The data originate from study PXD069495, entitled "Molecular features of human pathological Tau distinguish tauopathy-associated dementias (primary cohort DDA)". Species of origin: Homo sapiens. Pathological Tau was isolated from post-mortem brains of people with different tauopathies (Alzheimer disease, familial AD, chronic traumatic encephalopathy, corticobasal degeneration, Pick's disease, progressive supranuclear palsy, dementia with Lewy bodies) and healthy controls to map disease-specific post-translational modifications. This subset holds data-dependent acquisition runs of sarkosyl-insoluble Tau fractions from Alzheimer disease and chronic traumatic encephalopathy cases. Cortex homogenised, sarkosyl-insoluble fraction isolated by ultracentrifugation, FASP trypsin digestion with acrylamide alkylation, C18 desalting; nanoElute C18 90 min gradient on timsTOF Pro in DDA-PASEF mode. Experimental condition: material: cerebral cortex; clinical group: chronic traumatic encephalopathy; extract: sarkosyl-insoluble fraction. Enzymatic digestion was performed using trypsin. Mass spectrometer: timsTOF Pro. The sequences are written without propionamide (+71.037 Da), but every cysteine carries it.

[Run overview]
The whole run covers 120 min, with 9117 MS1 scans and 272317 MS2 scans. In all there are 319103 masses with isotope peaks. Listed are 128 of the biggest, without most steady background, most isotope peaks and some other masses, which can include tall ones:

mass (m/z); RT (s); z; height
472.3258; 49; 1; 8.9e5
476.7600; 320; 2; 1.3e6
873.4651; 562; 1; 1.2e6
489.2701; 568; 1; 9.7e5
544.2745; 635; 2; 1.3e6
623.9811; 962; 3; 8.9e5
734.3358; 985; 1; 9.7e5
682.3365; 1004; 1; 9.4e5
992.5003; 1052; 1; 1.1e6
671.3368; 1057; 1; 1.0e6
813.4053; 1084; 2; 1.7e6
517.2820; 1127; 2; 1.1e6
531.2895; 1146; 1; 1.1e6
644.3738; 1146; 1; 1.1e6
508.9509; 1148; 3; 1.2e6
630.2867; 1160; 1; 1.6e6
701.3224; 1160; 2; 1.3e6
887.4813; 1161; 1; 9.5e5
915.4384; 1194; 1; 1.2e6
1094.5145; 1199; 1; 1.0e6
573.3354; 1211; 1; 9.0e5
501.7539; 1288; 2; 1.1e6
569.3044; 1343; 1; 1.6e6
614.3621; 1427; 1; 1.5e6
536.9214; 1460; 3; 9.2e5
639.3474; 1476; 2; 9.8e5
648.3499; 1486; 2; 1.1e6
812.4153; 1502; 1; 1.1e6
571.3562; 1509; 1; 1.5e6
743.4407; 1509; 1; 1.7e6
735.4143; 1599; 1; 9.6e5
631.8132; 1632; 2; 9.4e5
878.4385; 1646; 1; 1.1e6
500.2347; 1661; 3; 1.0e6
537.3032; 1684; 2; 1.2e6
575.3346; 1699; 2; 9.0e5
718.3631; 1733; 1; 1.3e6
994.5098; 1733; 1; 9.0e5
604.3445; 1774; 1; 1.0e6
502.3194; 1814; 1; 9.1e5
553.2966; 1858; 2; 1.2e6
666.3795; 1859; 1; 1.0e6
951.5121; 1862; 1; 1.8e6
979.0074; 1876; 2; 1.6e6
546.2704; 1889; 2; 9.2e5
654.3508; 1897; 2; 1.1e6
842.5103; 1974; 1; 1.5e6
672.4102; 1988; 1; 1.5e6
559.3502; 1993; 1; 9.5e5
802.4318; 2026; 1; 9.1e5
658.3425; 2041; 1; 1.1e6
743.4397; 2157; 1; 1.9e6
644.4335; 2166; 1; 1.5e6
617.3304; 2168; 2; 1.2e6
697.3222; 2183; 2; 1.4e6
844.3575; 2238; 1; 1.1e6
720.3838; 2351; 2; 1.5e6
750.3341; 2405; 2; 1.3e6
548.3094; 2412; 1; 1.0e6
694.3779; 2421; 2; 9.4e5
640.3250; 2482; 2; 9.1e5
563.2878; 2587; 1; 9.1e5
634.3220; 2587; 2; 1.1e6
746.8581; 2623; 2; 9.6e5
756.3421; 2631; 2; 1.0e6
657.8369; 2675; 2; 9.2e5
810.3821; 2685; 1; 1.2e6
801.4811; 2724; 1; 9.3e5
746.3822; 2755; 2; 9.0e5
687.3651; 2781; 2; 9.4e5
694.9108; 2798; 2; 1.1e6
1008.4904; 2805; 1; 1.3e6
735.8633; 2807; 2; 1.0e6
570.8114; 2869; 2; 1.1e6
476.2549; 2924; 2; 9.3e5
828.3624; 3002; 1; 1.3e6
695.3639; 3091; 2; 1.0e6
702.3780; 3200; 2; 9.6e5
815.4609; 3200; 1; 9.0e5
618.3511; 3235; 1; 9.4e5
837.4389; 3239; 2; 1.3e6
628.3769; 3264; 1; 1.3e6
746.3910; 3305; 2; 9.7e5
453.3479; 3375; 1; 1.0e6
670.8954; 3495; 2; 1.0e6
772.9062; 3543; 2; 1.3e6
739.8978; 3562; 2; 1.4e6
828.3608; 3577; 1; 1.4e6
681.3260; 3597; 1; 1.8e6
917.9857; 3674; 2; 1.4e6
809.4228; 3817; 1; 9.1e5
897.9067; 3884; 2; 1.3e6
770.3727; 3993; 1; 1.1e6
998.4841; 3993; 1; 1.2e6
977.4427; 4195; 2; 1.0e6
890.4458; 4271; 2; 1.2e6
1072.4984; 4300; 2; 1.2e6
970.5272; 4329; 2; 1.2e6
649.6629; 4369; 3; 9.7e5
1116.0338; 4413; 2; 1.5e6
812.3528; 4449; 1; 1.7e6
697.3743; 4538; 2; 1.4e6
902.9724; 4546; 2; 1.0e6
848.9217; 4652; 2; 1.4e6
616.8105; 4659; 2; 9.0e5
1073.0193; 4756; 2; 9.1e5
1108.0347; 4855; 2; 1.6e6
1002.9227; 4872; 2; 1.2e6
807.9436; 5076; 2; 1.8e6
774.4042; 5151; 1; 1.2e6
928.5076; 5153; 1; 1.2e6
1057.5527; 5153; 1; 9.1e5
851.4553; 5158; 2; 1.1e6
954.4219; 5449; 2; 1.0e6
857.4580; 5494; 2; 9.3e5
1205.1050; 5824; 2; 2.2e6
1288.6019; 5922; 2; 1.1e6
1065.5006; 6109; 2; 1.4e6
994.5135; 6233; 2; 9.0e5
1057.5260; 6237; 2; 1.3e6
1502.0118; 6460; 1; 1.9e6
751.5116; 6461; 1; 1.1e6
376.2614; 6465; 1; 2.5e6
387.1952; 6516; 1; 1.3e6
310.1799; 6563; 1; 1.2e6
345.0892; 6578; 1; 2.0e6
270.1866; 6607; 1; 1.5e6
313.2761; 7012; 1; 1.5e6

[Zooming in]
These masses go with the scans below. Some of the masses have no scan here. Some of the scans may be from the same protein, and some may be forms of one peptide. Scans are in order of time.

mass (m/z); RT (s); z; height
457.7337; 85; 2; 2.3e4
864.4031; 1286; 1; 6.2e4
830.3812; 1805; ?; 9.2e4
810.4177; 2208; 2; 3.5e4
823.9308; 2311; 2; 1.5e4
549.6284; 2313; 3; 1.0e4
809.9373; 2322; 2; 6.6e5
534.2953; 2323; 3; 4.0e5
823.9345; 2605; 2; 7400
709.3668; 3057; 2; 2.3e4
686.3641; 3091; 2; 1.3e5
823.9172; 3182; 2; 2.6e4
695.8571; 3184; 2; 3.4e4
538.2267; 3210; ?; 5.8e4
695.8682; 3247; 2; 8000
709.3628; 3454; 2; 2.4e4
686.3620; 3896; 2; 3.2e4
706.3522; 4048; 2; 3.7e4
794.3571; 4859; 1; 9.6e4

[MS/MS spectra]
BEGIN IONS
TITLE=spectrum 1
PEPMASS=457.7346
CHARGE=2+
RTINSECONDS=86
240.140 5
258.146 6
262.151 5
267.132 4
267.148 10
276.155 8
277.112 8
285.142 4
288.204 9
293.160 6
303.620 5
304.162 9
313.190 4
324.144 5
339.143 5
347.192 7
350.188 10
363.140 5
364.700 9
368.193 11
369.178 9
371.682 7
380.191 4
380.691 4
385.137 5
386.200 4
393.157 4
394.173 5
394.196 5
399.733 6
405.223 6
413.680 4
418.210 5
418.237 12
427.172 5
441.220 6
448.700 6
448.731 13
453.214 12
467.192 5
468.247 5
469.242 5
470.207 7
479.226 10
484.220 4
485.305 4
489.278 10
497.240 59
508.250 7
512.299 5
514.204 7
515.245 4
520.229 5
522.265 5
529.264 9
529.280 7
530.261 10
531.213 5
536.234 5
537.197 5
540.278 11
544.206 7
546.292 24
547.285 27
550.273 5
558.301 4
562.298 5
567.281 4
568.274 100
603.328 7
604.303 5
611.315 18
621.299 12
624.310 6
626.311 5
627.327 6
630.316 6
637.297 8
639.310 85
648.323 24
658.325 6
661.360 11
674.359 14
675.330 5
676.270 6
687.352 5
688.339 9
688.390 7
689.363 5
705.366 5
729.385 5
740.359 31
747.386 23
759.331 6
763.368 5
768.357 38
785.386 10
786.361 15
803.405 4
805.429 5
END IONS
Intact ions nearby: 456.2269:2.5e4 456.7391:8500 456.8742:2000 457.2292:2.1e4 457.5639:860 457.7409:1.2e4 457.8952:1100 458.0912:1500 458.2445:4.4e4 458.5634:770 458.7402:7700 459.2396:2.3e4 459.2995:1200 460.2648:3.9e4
Best match: QGVT[Dehydrated]EAAEK
Conf.: very low
Runners-up: QGVTE[Dehydrated]AAEK (very low)
The site of the modification is ambiguous.
From: Gamma-synuclein (SNCG, O76070) (or a close relative), if the peptide is right
Annotation (top candidate): 276.155 (y2), 347.192 (y3), 418.237 (y4), 630.316 (y6), 729.385 (y7), 368.193 (b4), 497.240 (b5), 568.274 (b6), 639.310 (b7), 768.357 (b8), 258.146 (y2-H2O), 529.264 (y5-H2O), 267.148 (b3-H2O), 350.188 (b4-H2O), 479.226 (b5-H2O), 550.273 (b6-H2O), 621.299 (b7-H2O), 469.242 (a5), 540.278 (a6), 611.315 (a7), 740.359 (a8), 448.731 (precursor-H2O++), 369.178 (internal-GVT[Dehydrated]E)

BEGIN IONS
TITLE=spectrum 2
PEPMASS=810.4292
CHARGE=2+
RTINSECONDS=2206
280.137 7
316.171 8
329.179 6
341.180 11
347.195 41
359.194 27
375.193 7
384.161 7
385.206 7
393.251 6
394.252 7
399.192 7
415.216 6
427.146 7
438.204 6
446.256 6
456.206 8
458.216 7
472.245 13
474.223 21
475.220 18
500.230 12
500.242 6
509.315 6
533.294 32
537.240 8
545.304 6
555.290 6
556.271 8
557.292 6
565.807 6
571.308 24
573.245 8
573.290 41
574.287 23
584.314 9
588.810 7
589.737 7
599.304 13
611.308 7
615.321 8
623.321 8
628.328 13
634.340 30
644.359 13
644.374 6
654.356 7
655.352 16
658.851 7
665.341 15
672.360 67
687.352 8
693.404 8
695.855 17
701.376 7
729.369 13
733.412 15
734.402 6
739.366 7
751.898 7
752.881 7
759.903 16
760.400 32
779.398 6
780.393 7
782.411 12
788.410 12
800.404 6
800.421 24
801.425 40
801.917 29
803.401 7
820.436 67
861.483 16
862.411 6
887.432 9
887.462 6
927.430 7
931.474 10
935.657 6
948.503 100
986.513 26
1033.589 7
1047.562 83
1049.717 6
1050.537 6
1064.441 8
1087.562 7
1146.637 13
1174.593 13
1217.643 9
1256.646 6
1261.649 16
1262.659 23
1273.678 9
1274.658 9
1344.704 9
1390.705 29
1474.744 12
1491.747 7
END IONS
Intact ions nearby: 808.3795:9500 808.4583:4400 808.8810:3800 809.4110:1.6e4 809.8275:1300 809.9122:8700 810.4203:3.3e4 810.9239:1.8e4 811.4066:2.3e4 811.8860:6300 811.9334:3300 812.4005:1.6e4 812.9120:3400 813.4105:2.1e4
Best match: TKEN[Deamidated]VVQSVTSVAEK
Conf.: high
Runners-up: nothing close
From: Gamma-synuclein (SNCG, O76070)
Annotation: 347.195 (y3), 446.256 (y4), 533.294 (y5), 634.340 (y6), 733.412 (y7), 820.436 (y8), 948.503 (y9), 1047.562 (y10), 1146.637 (y11), 1261.649 (y12), 1390.705 (y13), 695.855 (y13++), 759.903 (y14++), 359.194 (b3), 474.223 (b4), 573.290 (b5), 672.360 (b6), 800.421 (b7), 887.432 (b8), 986.513 (b9), 1087.562 (b10), 1174.593 (b11), 1273.678 (b12), 1344.704 (b13), 329.179 (y3-H2O), 803.401 (y8-NH3), 931.474 (y9-NH3), 687.352 (y13-NH3++), 341.180 (b3-H2O), 456.206 (b4-H2O), 556.271 (b5-NH3), 654.356 (b6-H2O), 782.411 (b7-H2O), 1256.646 (b12-NH3), 628.328 (b12-H2O++), 644.359 (a6), 801.425 (precursor-H2O++), 801.917 (precursor-NH3++), 1262.659 (y12 M+1)

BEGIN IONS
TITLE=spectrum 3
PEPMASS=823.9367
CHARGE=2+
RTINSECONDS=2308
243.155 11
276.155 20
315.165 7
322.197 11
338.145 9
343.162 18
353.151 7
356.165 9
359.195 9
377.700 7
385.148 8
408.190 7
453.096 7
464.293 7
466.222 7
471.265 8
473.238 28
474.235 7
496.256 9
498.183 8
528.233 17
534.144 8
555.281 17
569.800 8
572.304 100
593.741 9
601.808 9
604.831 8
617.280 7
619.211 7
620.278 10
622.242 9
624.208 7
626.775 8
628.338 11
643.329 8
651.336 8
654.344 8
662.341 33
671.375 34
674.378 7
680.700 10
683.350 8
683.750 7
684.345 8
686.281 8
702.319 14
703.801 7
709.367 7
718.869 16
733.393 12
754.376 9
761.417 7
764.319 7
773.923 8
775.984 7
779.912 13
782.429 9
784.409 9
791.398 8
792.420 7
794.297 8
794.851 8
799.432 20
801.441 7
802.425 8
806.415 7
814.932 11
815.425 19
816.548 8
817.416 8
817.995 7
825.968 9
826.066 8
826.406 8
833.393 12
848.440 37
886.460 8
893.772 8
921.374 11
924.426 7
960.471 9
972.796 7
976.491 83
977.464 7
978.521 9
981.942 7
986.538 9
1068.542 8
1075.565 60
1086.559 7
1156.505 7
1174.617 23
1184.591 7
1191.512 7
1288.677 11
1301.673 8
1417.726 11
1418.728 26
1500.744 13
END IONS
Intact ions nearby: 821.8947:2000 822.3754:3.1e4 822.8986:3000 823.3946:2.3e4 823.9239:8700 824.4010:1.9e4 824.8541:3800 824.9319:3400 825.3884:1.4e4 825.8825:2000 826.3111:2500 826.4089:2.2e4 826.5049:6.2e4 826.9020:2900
Against scan 2, this peptide measures about 27.01 Da heavier. Shared peaks include that scan's b3. Moved by the same mass, divided by the ion's charge: scan 2's y12 to 1288.677, y13 to 1417.726, y13++ to 709.367.
Best match: TKENVVQSVTS[Formyl]VAEK
Conf.: low
Runners-up: TKENVVQSVT[Formyl]SVAEK (very low)
The site of the modification is ambiguous.
From: Gamma-synuclein (SNCG, O76070)
Annotation (top candidate): 276.155 (y2), 662.341 (y6), 761.417 (y7), 848.440 (y8), 976.491 (y9), 1075.565 (y10), 1174.617 (y11), 1288.677 (y12), 1417.726 (y13), 709.367 (y13++), 359.195 (b3), 473.238 (b4), 572.304 (b5), 671.375 (b6), 799.432 (b7), 886.460 (b8), 1086.559 (b10), 1500.744 (b14), 555.281 (b5-NH3), 654.344 (b6-NH3), 1184.591 (b11-NH3), 814.932 (precursor-H2O++), 815.425 (precursor-NH3++), 315.165 (internal-VQS), 343.162 (internal-ENV)

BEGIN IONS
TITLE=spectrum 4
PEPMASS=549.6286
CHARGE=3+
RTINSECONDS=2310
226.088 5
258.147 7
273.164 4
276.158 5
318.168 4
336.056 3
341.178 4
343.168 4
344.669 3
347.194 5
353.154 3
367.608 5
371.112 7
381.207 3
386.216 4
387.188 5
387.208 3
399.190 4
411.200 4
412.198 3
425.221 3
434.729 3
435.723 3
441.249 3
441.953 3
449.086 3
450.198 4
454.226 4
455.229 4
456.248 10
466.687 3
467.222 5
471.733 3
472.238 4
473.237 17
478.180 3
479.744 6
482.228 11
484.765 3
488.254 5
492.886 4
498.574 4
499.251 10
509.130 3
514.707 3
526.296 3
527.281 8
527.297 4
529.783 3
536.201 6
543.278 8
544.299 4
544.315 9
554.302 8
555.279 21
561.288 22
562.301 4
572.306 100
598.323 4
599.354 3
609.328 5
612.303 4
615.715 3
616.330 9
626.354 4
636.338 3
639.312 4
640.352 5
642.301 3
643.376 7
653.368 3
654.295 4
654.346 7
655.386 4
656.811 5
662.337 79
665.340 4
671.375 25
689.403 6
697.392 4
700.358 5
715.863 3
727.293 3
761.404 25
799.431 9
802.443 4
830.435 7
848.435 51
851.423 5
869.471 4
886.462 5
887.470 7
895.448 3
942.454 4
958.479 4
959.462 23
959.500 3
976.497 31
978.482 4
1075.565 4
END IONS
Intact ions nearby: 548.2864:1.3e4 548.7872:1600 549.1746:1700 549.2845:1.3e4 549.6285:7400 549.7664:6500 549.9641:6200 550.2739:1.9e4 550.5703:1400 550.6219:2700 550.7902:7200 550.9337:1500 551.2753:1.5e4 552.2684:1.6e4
Best match: TKENVVQSVTS[Formyl]VAEK
Conf.: fairly high
Runners-up: nothing close
From: Gamma-synuclein (SNCG, O76070)
Annotation: 276.158 (y2), 347.194 (y3), 561.288 (y5), 662.337 (y6), 761.404 (y7), 381.207 (y7++), 848.435 (y8), 976.497 (y9), 1075.565 (y10), 473.237 (b4), 572.306 (b5), 671.375 (b6), 799.431 (b7), 886.462 (b8), 258.147 (y2-H2O), 543.278 (y5-H2O), 830.435 (y8-H2O), 958.479 (y9-H2O), 959.462 (y9-NH3), 479.744 (y9-H2O++), 700.358 (y13-H2O++), 341.178 (b3-H2O), 455.229 (b4-H2O), 555.279 (b5-NH3), 653.368 (b6-H2O), 654.346 (b6-NH3), 434.729 (b8-H2O++), 643.376 (a6), 387.188 (internal-TS[Formyl]VA), 441.249 (internal-NVVQ)

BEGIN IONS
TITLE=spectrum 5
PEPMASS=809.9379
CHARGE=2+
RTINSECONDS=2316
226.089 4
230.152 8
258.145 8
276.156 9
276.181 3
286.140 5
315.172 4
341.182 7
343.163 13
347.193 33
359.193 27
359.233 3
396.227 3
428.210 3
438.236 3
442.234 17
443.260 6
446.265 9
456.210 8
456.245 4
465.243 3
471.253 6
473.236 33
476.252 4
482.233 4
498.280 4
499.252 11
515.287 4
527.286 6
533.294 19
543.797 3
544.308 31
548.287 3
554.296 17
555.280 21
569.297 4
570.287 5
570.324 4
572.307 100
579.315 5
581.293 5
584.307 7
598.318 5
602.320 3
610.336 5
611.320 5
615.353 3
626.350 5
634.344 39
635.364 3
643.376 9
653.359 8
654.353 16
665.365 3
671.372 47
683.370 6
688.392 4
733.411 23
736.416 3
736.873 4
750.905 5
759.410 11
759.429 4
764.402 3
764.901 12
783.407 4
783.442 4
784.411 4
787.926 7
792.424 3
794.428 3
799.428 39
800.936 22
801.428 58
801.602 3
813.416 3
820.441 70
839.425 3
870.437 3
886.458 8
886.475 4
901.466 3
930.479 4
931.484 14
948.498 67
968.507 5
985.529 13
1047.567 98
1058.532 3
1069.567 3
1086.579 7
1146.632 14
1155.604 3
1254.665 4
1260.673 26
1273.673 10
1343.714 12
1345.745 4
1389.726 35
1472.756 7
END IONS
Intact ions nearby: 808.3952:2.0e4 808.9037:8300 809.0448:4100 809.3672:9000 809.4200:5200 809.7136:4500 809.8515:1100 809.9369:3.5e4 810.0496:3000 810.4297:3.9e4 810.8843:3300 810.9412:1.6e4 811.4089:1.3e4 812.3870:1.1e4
Compared with scan 2, the neutral mass is about 0.98 Da lighter. The peaks in common include that scan's y4, y5, y6, y7, y8, y9, y10 and y11. Shifted by that mass: that scan's b4 to 473.236, b5 to 572.307, b6 to 671.372, b7 to 799.428, b8 to 886.458.
Best match: TKENVVQSVTSVAEK
Conf.: high
Runners-up: nothing close
From: Gamma-synuclein (SNCG, O76070)
Annotation: 276.156 (y2), 347.193 (y3), 446.265 (y4), 533.294 (y5), 634.344 (y6), 733.411 (y7), 820.441 (y8), 948.498 (y9), 1047.567 (y10), 1146.632 (y11), 1260.673 (y12), 1389.726 (y13), 759.410 (y14++), 230.152 (b2), 359.193 (b3), 473.236 (b4), 572.307 (b5), 671.372 (b6), 799.428 (b7), 886.458 (b8), 985.529 (b9), 1086.579 (b10), 543.797 (b10++), 1343.714 (b13), 1472.756 (b14), 736.873 (b14++), 258.145 (y2-H2O), 515.287 (y5-H2O), 930.479 (y9-H2O), 931.484 (y9-NH3), 750.905 (y14-NH3++), 341.182 (b3-H2O), 456.210 (b4-NH3), 554.296 (b5-H2O), 555.280 (b5-NH3), 653.359 (b6-H2O), 654.353 (b6-NH3), 968.507 (b9-NH3), 1069.567 (b10-NH3), 1155.604 (b11-H2O), 1254.665 (b12-H2O), 544.308 (a5), 643.376 (a6), 800.936 (precursor-H2O++), 801.428 (precursor-NH3++), 343.163 (internal-ENV), 471.253 (internal-KENV)

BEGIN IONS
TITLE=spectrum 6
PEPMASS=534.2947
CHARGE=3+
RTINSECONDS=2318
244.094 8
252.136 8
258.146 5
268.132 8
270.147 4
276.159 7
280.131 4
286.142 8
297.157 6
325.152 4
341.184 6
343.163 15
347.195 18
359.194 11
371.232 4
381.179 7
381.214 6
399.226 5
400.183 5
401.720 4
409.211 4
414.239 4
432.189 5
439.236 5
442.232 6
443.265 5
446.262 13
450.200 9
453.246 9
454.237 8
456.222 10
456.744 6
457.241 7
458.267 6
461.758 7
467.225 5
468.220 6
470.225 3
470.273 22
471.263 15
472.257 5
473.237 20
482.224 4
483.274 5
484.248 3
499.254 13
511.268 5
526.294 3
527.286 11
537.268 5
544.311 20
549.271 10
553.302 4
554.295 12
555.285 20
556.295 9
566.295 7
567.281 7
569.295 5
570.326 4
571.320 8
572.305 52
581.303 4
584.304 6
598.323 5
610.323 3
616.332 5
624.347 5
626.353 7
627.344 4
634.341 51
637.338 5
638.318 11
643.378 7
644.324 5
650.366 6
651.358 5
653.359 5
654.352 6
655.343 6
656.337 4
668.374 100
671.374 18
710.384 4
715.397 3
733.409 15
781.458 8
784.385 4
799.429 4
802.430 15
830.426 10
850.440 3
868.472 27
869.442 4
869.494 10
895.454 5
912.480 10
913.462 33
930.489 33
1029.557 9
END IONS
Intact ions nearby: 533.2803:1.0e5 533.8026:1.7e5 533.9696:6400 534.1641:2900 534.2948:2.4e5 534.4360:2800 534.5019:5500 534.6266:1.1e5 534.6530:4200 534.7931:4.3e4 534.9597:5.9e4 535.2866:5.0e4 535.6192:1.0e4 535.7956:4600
Best match: not identified

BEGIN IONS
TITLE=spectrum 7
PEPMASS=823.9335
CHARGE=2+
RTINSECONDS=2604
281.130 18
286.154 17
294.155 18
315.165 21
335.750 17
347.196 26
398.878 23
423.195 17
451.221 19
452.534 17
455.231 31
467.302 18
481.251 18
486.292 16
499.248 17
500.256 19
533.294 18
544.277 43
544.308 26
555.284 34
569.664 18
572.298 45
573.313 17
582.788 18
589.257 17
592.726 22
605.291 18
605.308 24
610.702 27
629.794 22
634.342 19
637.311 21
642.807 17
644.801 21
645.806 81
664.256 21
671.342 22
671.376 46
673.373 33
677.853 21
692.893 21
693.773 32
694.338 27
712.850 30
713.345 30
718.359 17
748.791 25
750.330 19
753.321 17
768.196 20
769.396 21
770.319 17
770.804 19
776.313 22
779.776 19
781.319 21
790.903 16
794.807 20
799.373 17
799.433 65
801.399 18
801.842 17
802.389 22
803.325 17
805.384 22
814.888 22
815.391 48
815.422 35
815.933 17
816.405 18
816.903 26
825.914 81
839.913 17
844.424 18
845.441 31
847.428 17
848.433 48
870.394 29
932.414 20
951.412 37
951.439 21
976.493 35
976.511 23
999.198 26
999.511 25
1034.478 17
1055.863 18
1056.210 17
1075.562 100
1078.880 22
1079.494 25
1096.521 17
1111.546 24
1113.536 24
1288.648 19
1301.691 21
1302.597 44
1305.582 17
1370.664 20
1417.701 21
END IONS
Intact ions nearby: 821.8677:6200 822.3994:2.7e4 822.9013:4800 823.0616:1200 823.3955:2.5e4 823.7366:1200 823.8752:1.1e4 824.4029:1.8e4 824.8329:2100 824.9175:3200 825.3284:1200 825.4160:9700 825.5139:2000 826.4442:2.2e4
Same neutral mass as scan 4, at another charge, but 5 min later. A modification may sit on another residue here, which would move the fragments between the two sites. The peaks in common include that scan's b5, b6, b7, y3, y8, y9 and y10.
Best match: TKENVVQS[Formyl]VTSVAEK
Conf.: fairly high
Runners-up: nothing close
From: Gamma-synuclein (SNCG, O76070)
Annotation: 347.196 (y3), 533.294 (y5), 634.342 (y6), 848.433 (y8), 976.493 (y9), 1075.562 (y10), 1417.701 (y13), 572.298 (b5), 671.376 (b6), 799.433 (b7), 455.231 (b4-H2O), 555.284 (b5-NH3), 677.853 (b13-NH3++), 544.308 (a5), 815.422 (precursor-NH3++)

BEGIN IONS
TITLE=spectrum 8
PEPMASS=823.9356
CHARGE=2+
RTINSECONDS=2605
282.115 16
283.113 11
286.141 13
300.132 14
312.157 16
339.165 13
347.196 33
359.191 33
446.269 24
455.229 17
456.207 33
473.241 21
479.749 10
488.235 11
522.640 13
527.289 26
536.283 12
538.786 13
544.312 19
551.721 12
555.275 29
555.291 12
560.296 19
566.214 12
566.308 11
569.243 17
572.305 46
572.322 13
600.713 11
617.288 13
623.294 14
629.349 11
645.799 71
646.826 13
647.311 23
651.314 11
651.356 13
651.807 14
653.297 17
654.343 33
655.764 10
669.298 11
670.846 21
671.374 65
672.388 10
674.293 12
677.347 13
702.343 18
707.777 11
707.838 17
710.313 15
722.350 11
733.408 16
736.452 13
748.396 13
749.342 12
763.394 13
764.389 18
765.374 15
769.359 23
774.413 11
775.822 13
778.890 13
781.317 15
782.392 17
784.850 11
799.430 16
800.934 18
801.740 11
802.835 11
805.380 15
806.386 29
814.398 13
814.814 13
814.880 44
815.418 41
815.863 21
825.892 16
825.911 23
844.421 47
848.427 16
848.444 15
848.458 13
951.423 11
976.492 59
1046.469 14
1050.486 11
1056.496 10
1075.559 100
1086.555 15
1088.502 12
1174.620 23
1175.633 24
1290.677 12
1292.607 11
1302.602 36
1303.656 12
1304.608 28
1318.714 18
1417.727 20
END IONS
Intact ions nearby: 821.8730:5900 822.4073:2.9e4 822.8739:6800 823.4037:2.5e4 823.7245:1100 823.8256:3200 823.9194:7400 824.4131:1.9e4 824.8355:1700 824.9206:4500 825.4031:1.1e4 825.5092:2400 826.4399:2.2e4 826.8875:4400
The same precursor as scan 7 and at about the same time. The peaks in common include that scan's b5, b6, b7, y3, y8, y9, y10 and y13.
Best match: TKENVVQS[Formyl]VTSVAEK
Conf.: medium
Runners-up: TKENVVQSVTS[Formyl]VAEK (very low)
The site of the modification is ambiguous.
From: Gamma-synuclein (SNCG, O76070)
Annotation (top candidate): 347.196 (y3), 446.269 (y4), 733.408 (y7), 848.444 (y8), 976.492 (y9), 1075.559 (y10), 1174.620 (y11), 1417.727 (y13), 359.191 (b3), 473.241 (b4), 572.305 (b5), 671.374 (b6), 799.430 (b7), 479.749 (y9-H2O++), 455.229 (b4-H2O), 456.207 (b4-NH3), 555.275 (b5-NH3), 654.343 (b6-NH3), 782.392 (b7-NH3), 677.347 (b13-H2O++), 544.312 (a5), 815.418 (precursor-NH3++), 1175.633 (y11 M+1)

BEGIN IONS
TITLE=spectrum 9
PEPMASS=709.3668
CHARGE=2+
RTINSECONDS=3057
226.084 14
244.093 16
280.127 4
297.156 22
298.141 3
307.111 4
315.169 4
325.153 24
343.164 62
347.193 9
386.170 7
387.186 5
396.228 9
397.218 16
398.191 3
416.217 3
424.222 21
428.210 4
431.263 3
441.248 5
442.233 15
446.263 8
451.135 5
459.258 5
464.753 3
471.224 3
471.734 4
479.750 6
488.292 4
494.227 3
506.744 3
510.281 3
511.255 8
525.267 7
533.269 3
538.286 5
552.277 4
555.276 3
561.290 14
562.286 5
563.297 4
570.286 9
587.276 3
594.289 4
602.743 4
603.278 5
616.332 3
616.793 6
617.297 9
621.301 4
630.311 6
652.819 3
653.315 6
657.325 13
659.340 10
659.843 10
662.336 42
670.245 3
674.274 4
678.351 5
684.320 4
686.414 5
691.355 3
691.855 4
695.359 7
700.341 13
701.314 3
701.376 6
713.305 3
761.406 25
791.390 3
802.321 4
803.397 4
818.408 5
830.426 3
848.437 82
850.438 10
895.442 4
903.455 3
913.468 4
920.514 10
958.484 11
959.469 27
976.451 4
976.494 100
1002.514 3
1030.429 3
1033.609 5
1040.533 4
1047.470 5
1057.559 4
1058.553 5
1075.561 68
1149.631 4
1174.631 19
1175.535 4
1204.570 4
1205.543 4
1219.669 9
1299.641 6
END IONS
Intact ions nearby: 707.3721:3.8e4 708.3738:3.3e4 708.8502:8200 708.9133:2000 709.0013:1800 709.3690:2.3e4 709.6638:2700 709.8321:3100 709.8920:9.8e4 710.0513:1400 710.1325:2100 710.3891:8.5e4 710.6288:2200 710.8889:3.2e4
Relative to scan 7, the neutral mass is about 229.13 Da lighter. Shared peaks include that scan's y3, y8, y9 and y10. Shifted by that mass: that scan's b5 to 343.164 (b3 here), b6 to 442.233 (b4 here), b7 to 570.286 (b5 here).
Best match: ENVVQSVTS[Formyl]VAEK
Conf.: fairly high
Runners-up: nothing close
From: Gamma-synuclein (SNCG, O76070)
Annotation: 347.193 (y3), 446.263 (y4), 561.290 (y5), 662.336 (y6), 761.406 (y7), 848.437 (y8), 976.494 (y9), 1075.561 (y10), 538.286 (y10++), 1174.631 (y11), 244.093 (b2), 343.164 (b3), 442.233 (b4), 570.286 (b5), 657.325 (b6), 830.426 (y8-H2O), 958.484 (y9-H2O), 959.469 (y9-NH3), 479.750 (y9-H2O++), 1057.559 (y10-H2O), 226.084 (b2-H2O), 325.153 (b3-H2O), 424.222 (b4-H2O), 552.277 (b5-H2O), 315.169 (a3), 387.186 (internal-TS[Formyl]VA), 416.217 (internal-QSVT), 441.248 (internal-NVVQ)

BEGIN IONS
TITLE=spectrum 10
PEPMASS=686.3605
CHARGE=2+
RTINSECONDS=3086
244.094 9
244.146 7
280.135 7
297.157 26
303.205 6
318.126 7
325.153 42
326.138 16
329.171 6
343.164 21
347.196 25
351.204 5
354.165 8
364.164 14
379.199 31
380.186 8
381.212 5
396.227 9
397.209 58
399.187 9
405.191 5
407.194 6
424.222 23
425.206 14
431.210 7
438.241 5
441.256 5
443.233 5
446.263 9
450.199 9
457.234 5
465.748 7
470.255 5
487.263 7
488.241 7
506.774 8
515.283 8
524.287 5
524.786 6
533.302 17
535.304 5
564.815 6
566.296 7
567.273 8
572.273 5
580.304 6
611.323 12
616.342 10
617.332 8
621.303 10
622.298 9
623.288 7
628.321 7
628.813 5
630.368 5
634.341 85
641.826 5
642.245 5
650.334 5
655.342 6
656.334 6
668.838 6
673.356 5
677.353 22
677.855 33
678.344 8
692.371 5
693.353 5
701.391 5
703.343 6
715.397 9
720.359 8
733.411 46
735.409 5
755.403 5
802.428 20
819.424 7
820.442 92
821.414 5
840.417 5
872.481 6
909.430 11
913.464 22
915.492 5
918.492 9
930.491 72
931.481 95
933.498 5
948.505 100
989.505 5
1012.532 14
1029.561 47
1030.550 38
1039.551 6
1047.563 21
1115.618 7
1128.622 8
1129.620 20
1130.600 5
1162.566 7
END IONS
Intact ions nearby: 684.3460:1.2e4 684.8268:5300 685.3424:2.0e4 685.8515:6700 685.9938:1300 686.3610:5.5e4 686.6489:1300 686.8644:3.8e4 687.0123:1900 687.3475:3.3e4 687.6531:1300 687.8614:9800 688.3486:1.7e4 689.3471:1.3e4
Best match: no confident match

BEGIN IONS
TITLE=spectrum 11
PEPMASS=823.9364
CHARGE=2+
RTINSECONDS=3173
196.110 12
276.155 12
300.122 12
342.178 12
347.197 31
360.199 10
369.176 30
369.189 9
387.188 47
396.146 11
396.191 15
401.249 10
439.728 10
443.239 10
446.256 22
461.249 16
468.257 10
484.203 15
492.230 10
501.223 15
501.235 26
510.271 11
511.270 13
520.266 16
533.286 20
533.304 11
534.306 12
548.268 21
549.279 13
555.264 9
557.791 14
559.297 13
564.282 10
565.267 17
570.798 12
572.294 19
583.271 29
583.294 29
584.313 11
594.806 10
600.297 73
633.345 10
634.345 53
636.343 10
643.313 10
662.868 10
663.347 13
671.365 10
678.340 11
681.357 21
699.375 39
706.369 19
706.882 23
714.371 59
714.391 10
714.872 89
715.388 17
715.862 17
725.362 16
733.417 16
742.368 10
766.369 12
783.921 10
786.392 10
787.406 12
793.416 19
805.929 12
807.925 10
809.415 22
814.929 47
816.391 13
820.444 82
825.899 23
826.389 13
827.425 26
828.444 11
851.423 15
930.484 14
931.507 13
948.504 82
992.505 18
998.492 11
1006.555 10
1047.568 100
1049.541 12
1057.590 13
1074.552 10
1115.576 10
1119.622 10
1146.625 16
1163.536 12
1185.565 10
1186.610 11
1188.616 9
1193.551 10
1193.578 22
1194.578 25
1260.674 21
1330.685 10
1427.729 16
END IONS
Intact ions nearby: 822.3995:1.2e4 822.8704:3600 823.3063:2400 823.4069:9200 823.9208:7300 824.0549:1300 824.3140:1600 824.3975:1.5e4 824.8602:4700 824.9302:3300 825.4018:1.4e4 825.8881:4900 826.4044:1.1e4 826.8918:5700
Same precursor as scan 7, but 9 min later. A modification may sit on another residue here, which would move the fragments between the two sites. The peaks in common include that scan's y3, y5 and y6.
Best match: [Formyl]-TKENVVQSVTSVAEK
Conf.: fairly high
Runners-up: nothing close
From: Gamma-synuclein (SNCG, O76070)
Annotation: 276.155 (y2), 347.197 (y3), 446.256 (y4), 533.286 (y5), 634.345 (y6), 733.417 (y7), 820.444 (y8), 948.504 (y9), 1047.568 (y10), 1146.625 (y11), 1260.674 (y12), 387.188 (b3), 501.235 (b4), 600.297 (b5), 699.375 (b6), 827.425 (b7), 557.791 (b10++), 715.388 (y7-H2O), 930.484 (y9-H2O), 369.176 (b3-H2O), 484.203 (b4-NH3), 583.271 (b5-NH3), 681.357 (b6-H2O), 809.415 (b7-H2O), 549.279 (b10-NH3++), 742.368 (b14-NH3++), 814.929 (precursor-H2O++)

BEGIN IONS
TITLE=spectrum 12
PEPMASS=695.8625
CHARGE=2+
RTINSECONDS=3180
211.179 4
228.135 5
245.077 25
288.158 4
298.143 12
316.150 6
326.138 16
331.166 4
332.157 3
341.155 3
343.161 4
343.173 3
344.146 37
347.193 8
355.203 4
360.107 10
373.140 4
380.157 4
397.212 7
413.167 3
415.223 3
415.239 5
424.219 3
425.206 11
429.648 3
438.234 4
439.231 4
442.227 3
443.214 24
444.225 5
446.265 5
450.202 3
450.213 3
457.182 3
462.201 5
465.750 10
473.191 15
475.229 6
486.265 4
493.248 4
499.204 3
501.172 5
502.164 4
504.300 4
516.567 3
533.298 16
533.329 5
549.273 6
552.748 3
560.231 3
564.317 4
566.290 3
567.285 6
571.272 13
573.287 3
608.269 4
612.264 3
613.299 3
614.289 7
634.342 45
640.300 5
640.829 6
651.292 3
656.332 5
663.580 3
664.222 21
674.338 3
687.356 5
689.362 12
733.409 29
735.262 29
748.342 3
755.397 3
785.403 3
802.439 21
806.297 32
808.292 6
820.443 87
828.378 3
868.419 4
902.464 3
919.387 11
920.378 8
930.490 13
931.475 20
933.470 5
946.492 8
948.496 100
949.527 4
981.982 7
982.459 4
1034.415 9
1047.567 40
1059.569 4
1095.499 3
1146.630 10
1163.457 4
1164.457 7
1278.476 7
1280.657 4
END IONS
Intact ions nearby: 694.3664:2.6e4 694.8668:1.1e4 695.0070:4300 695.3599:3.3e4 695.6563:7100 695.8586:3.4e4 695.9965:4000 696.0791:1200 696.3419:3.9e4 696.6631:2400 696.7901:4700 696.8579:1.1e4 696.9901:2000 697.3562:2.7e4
Compared with scan 2, this peptide measures about 229.13 Da lighter. Recurring here: that scan's y4, y5, y6, y7, y8, y9, y10 and y11.
Best match: EN[Deamidated]VVQSVTSVAEK
Conf.: fairly high
Runners-up: nothing close
From: Gamma-synuclein (SNCG, O76070)
Annotation: 347.193 (y3), 446.265 (y4), 533.298 (y5), 634.342 (y6), 733.409 (y7), 820.443 (y8), 948.496 (y9), 1047.567 (y10), 1146.630 (y11), 245.077 (b2), 344.146 (b3), 443.214 (b4), 571.272 (b5), 802.439 (y8-H2O), 930.490 (y9-H2O), 931.475 (y9-NH3), 465.750 (y9-H2O++), 326.138 (b3-H2O), 425.206 (b4-H2O), 640.300 (b6-H2O), 316.150 (a3), 228.135 (internal-VQ), 288.158 (internal-SVT), 442.227 (internal-N[Deamidated]VVQ)

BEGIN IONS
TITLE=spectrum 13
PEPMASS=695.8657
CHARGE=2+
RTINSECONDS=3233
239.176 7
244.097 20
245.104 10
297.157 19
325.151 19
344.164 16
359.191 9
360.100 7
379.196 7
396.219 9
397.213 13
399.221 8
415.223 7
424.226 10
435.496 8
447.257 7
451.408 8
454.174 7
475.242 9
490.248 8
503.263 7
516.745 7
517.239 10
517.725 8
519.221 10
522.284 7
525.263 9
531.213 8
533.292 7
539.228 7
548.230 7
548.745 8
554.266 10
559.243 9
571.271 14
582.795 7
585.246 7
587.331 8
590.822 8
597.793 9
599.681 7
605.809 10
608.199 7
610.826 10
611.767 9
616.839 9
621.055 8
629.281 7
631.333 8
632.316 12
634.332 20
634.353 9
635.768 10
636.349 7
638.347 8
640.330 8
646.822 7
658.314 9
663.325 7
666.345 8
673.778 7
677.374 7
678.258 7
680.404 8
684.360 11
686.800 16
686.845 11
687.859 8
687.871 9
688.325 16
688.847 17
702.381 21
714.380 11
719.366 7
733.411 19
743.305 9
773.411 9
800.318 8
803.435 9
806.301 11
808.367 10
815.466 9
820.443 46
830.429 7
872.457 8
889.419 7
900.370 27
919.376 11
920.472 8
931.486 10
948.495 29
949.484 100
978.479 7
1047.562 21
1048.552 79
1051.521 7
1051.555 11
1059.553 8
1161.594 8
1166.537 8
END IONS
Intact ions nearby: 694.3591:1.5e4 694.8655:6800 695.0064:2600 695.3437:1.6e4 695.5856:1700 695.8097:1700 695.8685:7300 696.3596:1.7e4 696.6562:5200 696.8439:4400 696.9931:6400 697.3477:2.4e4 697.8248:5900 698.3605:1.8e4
Same precursor as scan 12. A modification may sit on another residue here, which would move the fragments between the two sites. Shared peaks include that scan's b5, y5, y6, y7 and y8.
Best match: ENVVQ[Deamidated]SVTSVAEK
Conf.: fairly high
Runners-up: ENVVQSVTSVAEK picked at isotope +1 (very low)
The extra dalton could be deamidation or an isotope peak.
From: Gamma-synuclein (SNCG, O76070)
Annotation (top candidate): 533.292 (y5), 634.332 (y6), 733.411 (y7), 820.443 (y8), 949.484 (y9), 475.242 (y9++), 1048.552 (y10), 631.333 (y12++), 244.097 (b2), 571.271 (b5), 658.314 (b6), 931.486 (y9-H2O), 325.151 (b3-H2O), 424.226 (b4-H2O), 686.845 (precursor-H2O++), 359.191 (internal-TSVA)

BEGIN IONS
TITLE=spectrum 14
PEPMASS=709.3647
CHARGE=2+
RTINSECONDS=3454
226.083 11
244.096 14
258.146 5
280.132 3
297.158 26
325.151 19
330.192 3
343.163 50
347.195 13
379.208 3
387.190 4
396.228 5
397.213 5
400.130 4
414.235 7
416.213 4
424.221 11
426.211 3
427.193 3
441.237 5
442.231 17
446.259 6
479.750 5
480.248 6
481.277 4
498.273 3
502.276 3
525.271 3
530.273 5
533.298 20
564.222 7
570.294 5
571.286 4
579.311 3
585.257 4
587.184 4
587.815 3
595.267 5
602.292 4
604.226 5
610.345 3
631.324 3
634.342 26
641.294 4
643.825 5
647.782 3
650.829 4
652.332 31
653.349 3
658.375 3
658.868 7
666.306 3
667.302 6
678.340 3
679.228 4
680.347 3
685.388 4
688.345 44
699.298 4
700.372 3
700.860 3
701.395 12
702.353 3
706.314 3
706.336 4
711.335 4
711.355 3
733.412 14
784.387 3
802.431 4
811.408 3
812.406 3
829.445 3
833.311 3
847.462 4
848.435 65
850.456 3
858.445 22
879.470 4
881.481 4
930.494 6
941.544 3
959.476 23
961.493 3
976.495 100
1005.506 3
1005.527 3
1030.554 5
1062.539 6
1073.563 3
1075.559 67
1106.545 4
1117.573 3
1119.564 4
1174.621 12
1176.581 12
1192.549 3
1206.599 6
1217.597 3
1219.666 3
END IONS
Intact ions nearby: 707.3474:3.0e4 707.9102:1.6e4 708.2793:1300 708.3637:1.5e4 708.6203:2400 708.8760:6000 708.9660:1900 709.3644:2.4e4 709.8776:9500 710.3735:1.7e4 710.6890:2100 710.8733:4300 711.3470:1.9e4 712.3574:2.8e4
Same precursor as scan 9, but 7 min later. A modification may sit on another residue here, which would move the fragments between the two sites. The peaks in common include that scan's b4, b5, y3, y4, y8, y9, y10 and y11.
Best match: ENVVQS[Formyl]VTSVAEK
Conf.: fairly high
Runners-up: nothing close
From: Gamma-synuclein (SNCG, O76070)
Annotation: 347.195 (y3), 446.259 (y4), 533.298 (y5), 634.342 (y6), 733.412 (y7), 848.435 (y8), 976.495 (y9), 1075.559 (y10), 1174.621 (y11), 587.815 (y11++), 244.096 (b2), 343.163 (b3), 442.231 (b4), 570.294 (b5), 784.387 (b7), 258.146 (y2-H2O), 416.213 (y8-NH3++), 959.476 (y9-NH3), 479.750 (y9-H2O++), 579.311 (y11-NH3++), 226.083 (b2-H2O), 325.151 (b3-H2O), 424.221 (b4-H2O), 667.302 (b6-H2O), 414.235 (a4), 700.860 (precursor-NH3++), 387.190 (internal-SVAE), 480.248 (y9-H2O++ M+1)

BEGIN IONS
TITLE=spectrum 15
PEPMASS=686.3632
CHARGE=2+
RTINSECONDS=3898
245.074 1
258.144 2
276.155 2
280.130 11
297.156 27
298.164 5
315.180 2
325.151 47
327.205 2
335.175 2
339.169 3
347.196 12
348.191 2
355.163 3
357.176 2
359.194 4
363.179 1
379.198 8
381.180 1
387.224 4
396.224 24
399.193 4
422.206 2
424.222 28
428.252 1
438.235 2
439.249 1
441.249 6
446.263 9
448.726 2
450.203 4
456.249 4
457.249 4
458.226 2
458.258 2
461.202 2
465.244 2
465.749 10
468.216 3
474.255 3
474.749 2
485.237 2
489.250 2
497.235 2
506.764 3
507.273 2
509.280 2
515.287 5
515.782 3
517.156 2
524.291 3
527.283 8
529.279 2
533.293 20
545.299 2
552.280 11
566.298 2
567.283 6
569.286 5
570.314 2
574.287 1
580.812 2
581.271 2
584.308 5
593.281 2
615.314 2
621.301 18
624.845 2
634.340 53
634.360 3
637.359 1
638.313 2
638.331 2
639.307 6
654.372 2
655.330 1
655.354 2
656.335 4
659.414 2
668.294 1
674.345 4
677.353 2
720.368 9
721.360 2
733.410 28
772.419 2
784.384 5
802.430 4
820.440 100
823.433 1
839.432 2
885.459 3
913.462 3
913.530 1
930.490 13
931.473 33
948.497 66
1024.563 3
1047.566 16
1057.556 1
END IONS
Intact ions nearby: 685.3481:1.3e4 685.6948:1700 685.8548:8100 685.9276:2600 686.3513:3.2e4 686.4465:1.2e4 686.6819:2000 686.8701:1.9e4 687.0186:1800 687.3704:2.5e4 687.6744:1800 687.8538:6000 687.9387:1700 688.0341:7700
Relative to scan 12, this peptide measures about 19.00 Da lighter. The peaks in common include scan 12's y3, y4, y5, y6, y7, y8, y9 and y10. Moved by the same mass: scan 12's b3 to 325.151, b4 to 424.222, b5 to 552.280.
Best match: [Glu->pyro-Glu]-ENVVQSVTSVAEK
Conf.: medium
Runners-up: nothing close
From: Gamma-synuclein (SNCG, O76070), if the peptide is right
Annotation: 276.155 (y2), 347.196 (y3), 446.263 (y4), 533.293 (y5), 634.340 (y6), 733.410 (y7), 820.440 (y8), 948.497 (y9), 474.749 (y9++), 1047.566 (y10), 524.291 (y10++), 325.151 (b3), 424.222 (b4), 552.280 (b5), 639.307 (b6), 839.432 (b8), 258.144 (y2-H2O), 428.252 (y4-H2O), 515.287 (y5-H2O), 802.430 (y8-H2O), 930.490 (y9-H2O), 931.473 (y9-NH3), 465.749 (y9-H2O++), 515.782 (y10-NH3++), 621.301 (b6-H2O), 720.368 (b7-H2O), 721.360 (b7-NH3), 297.156 (a3), 396.224 (a4), 677.353 (precursor-H2O++), 327.205 (internal-VVQ), 359.194 (internal-TSVA), 387.224 (internal-VTSV), 441.249 (internal-NVVQ)

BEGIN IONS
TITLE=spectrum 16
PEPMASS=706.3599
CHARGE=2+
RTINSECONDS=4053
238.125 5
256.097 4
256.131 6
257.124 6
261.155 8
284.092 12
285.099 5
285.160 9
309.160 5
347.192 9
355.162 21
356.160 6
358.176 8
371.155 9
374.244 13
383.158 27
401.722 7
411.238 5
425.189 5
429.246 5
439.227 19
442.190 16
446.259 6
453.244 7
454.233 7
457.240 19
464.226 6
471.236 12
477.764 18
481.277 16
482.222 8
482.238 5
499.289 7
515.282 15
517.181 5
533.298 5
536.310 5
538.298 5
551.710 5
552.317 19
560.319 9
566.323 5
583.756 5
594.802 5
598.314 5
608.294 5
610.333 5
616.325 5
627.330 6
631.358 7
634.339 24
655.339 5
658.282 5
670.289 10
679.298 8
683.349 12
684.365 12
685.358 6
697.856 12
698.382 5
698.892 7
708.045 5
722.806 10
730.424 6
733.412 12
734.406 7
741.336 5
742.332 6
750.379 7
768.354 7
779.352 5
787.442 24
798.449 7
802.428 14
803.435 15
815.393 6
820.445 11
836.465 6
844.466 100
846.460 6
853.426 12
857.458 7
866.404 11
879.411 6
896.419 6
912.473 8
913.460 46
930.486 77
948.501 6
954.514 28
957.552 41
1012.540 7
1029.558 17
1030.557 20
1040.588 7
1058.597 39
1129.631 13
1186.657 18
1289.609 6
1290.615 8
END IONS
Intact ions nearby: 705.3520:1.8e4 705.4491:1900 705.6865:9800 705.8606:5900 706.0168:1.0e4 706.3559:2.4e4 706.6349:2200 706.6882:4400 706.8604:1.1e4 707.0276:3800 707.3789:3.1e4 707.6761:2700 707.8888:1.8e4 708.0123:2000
Compared with scan 14, this peptide measures about 6.01 Da lighter. The peaks in common include that scan's y3, y4, y5, y6 and y7.
Best match: ENVVQSVTSVAEK with a sodium ion in place of a proton (+21.982 Da) (unlocalised)
Conf.: fairly high
Runners-up: nothing close
From: Gamma-synuclein (SNCG, O76070)
Annotation: 347.192 (y3), 446.259 (y4), 533.298 (y5), 634.339 (y6), 733.412 (y7), 820.445 (y8), 948.501 (y9), 679.298 (b6), 879.411 (b8), 515.282 (y5-H2O), 616.325 (y6-H2O), 309.160 (y6-NH3++), 802.428 (y8-H2O), 401.722 (y8-H2O++), 930.486 (y9-H2O), 1029.558 (y10-H2O), 1030.557 (y10-NH3), 1129.631 (y11-NH3), 697.856 (precursor-NH3++)

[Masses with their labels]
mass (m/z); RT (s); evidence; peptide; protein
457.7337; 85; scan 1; QGVT[Dehydrated]EAAEK (only a guess); SNCG (or a close relative), if the peptide is right
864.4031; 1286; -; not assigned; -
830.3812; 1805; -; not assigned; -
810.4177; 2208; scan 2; TKEN[Deamidated]VVQSVTSVAEK; SNCG
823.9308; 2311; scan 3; TKENVVQSVTS[Formyl]VAEK (site uncertain); SNCG
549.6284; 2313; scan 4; TKENVVQSVTS[Formyl]VAEK; SNCG
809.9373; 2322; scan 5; TKENVVQSVTSVAEK; SNCG
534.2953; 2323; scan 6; not assigned; -
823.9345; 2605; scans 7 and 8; TKENVVQS[Formyl]VTSVAEK; SNCG
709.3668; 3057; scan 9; ENVVQSVTS[Formyl]VAEK; SNCG
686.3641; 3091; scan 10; not assigned; -
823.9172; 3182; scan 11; [Formyl]-TKENVVQSVTSVAEK; SNCG
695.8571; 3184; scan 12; EN[Deamidated]VVQSVTSVAEK; SNCG
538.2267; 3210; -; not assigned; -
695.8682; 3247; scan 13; ENVVQ[Deamidated]SVTSVAEK; SNCG
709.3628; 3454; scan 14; ENVVQS[Formyl]VTSVAEK; SNCG
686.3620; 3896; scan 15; [Glu->pyro-Glu]-ENVVQSVTSVAEK (uncertain); SNCG, if the peptide is right
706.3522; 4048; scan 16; ENVVQSVTSVAEK plus a sodium ion in place of a proton (+21.982 Da), site not determined; SNCG
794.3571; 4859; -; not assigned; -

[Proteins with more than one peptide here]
- Scans 2, 3, 4, 5, 7, 8, 9, 11, 12, 13, 14 and 16: 2 peptides of Gamma-synuclein (SNCG, O76070). These scans cover residues 44-58 of its 127 residues. Scans 1 and 15 may belong here too.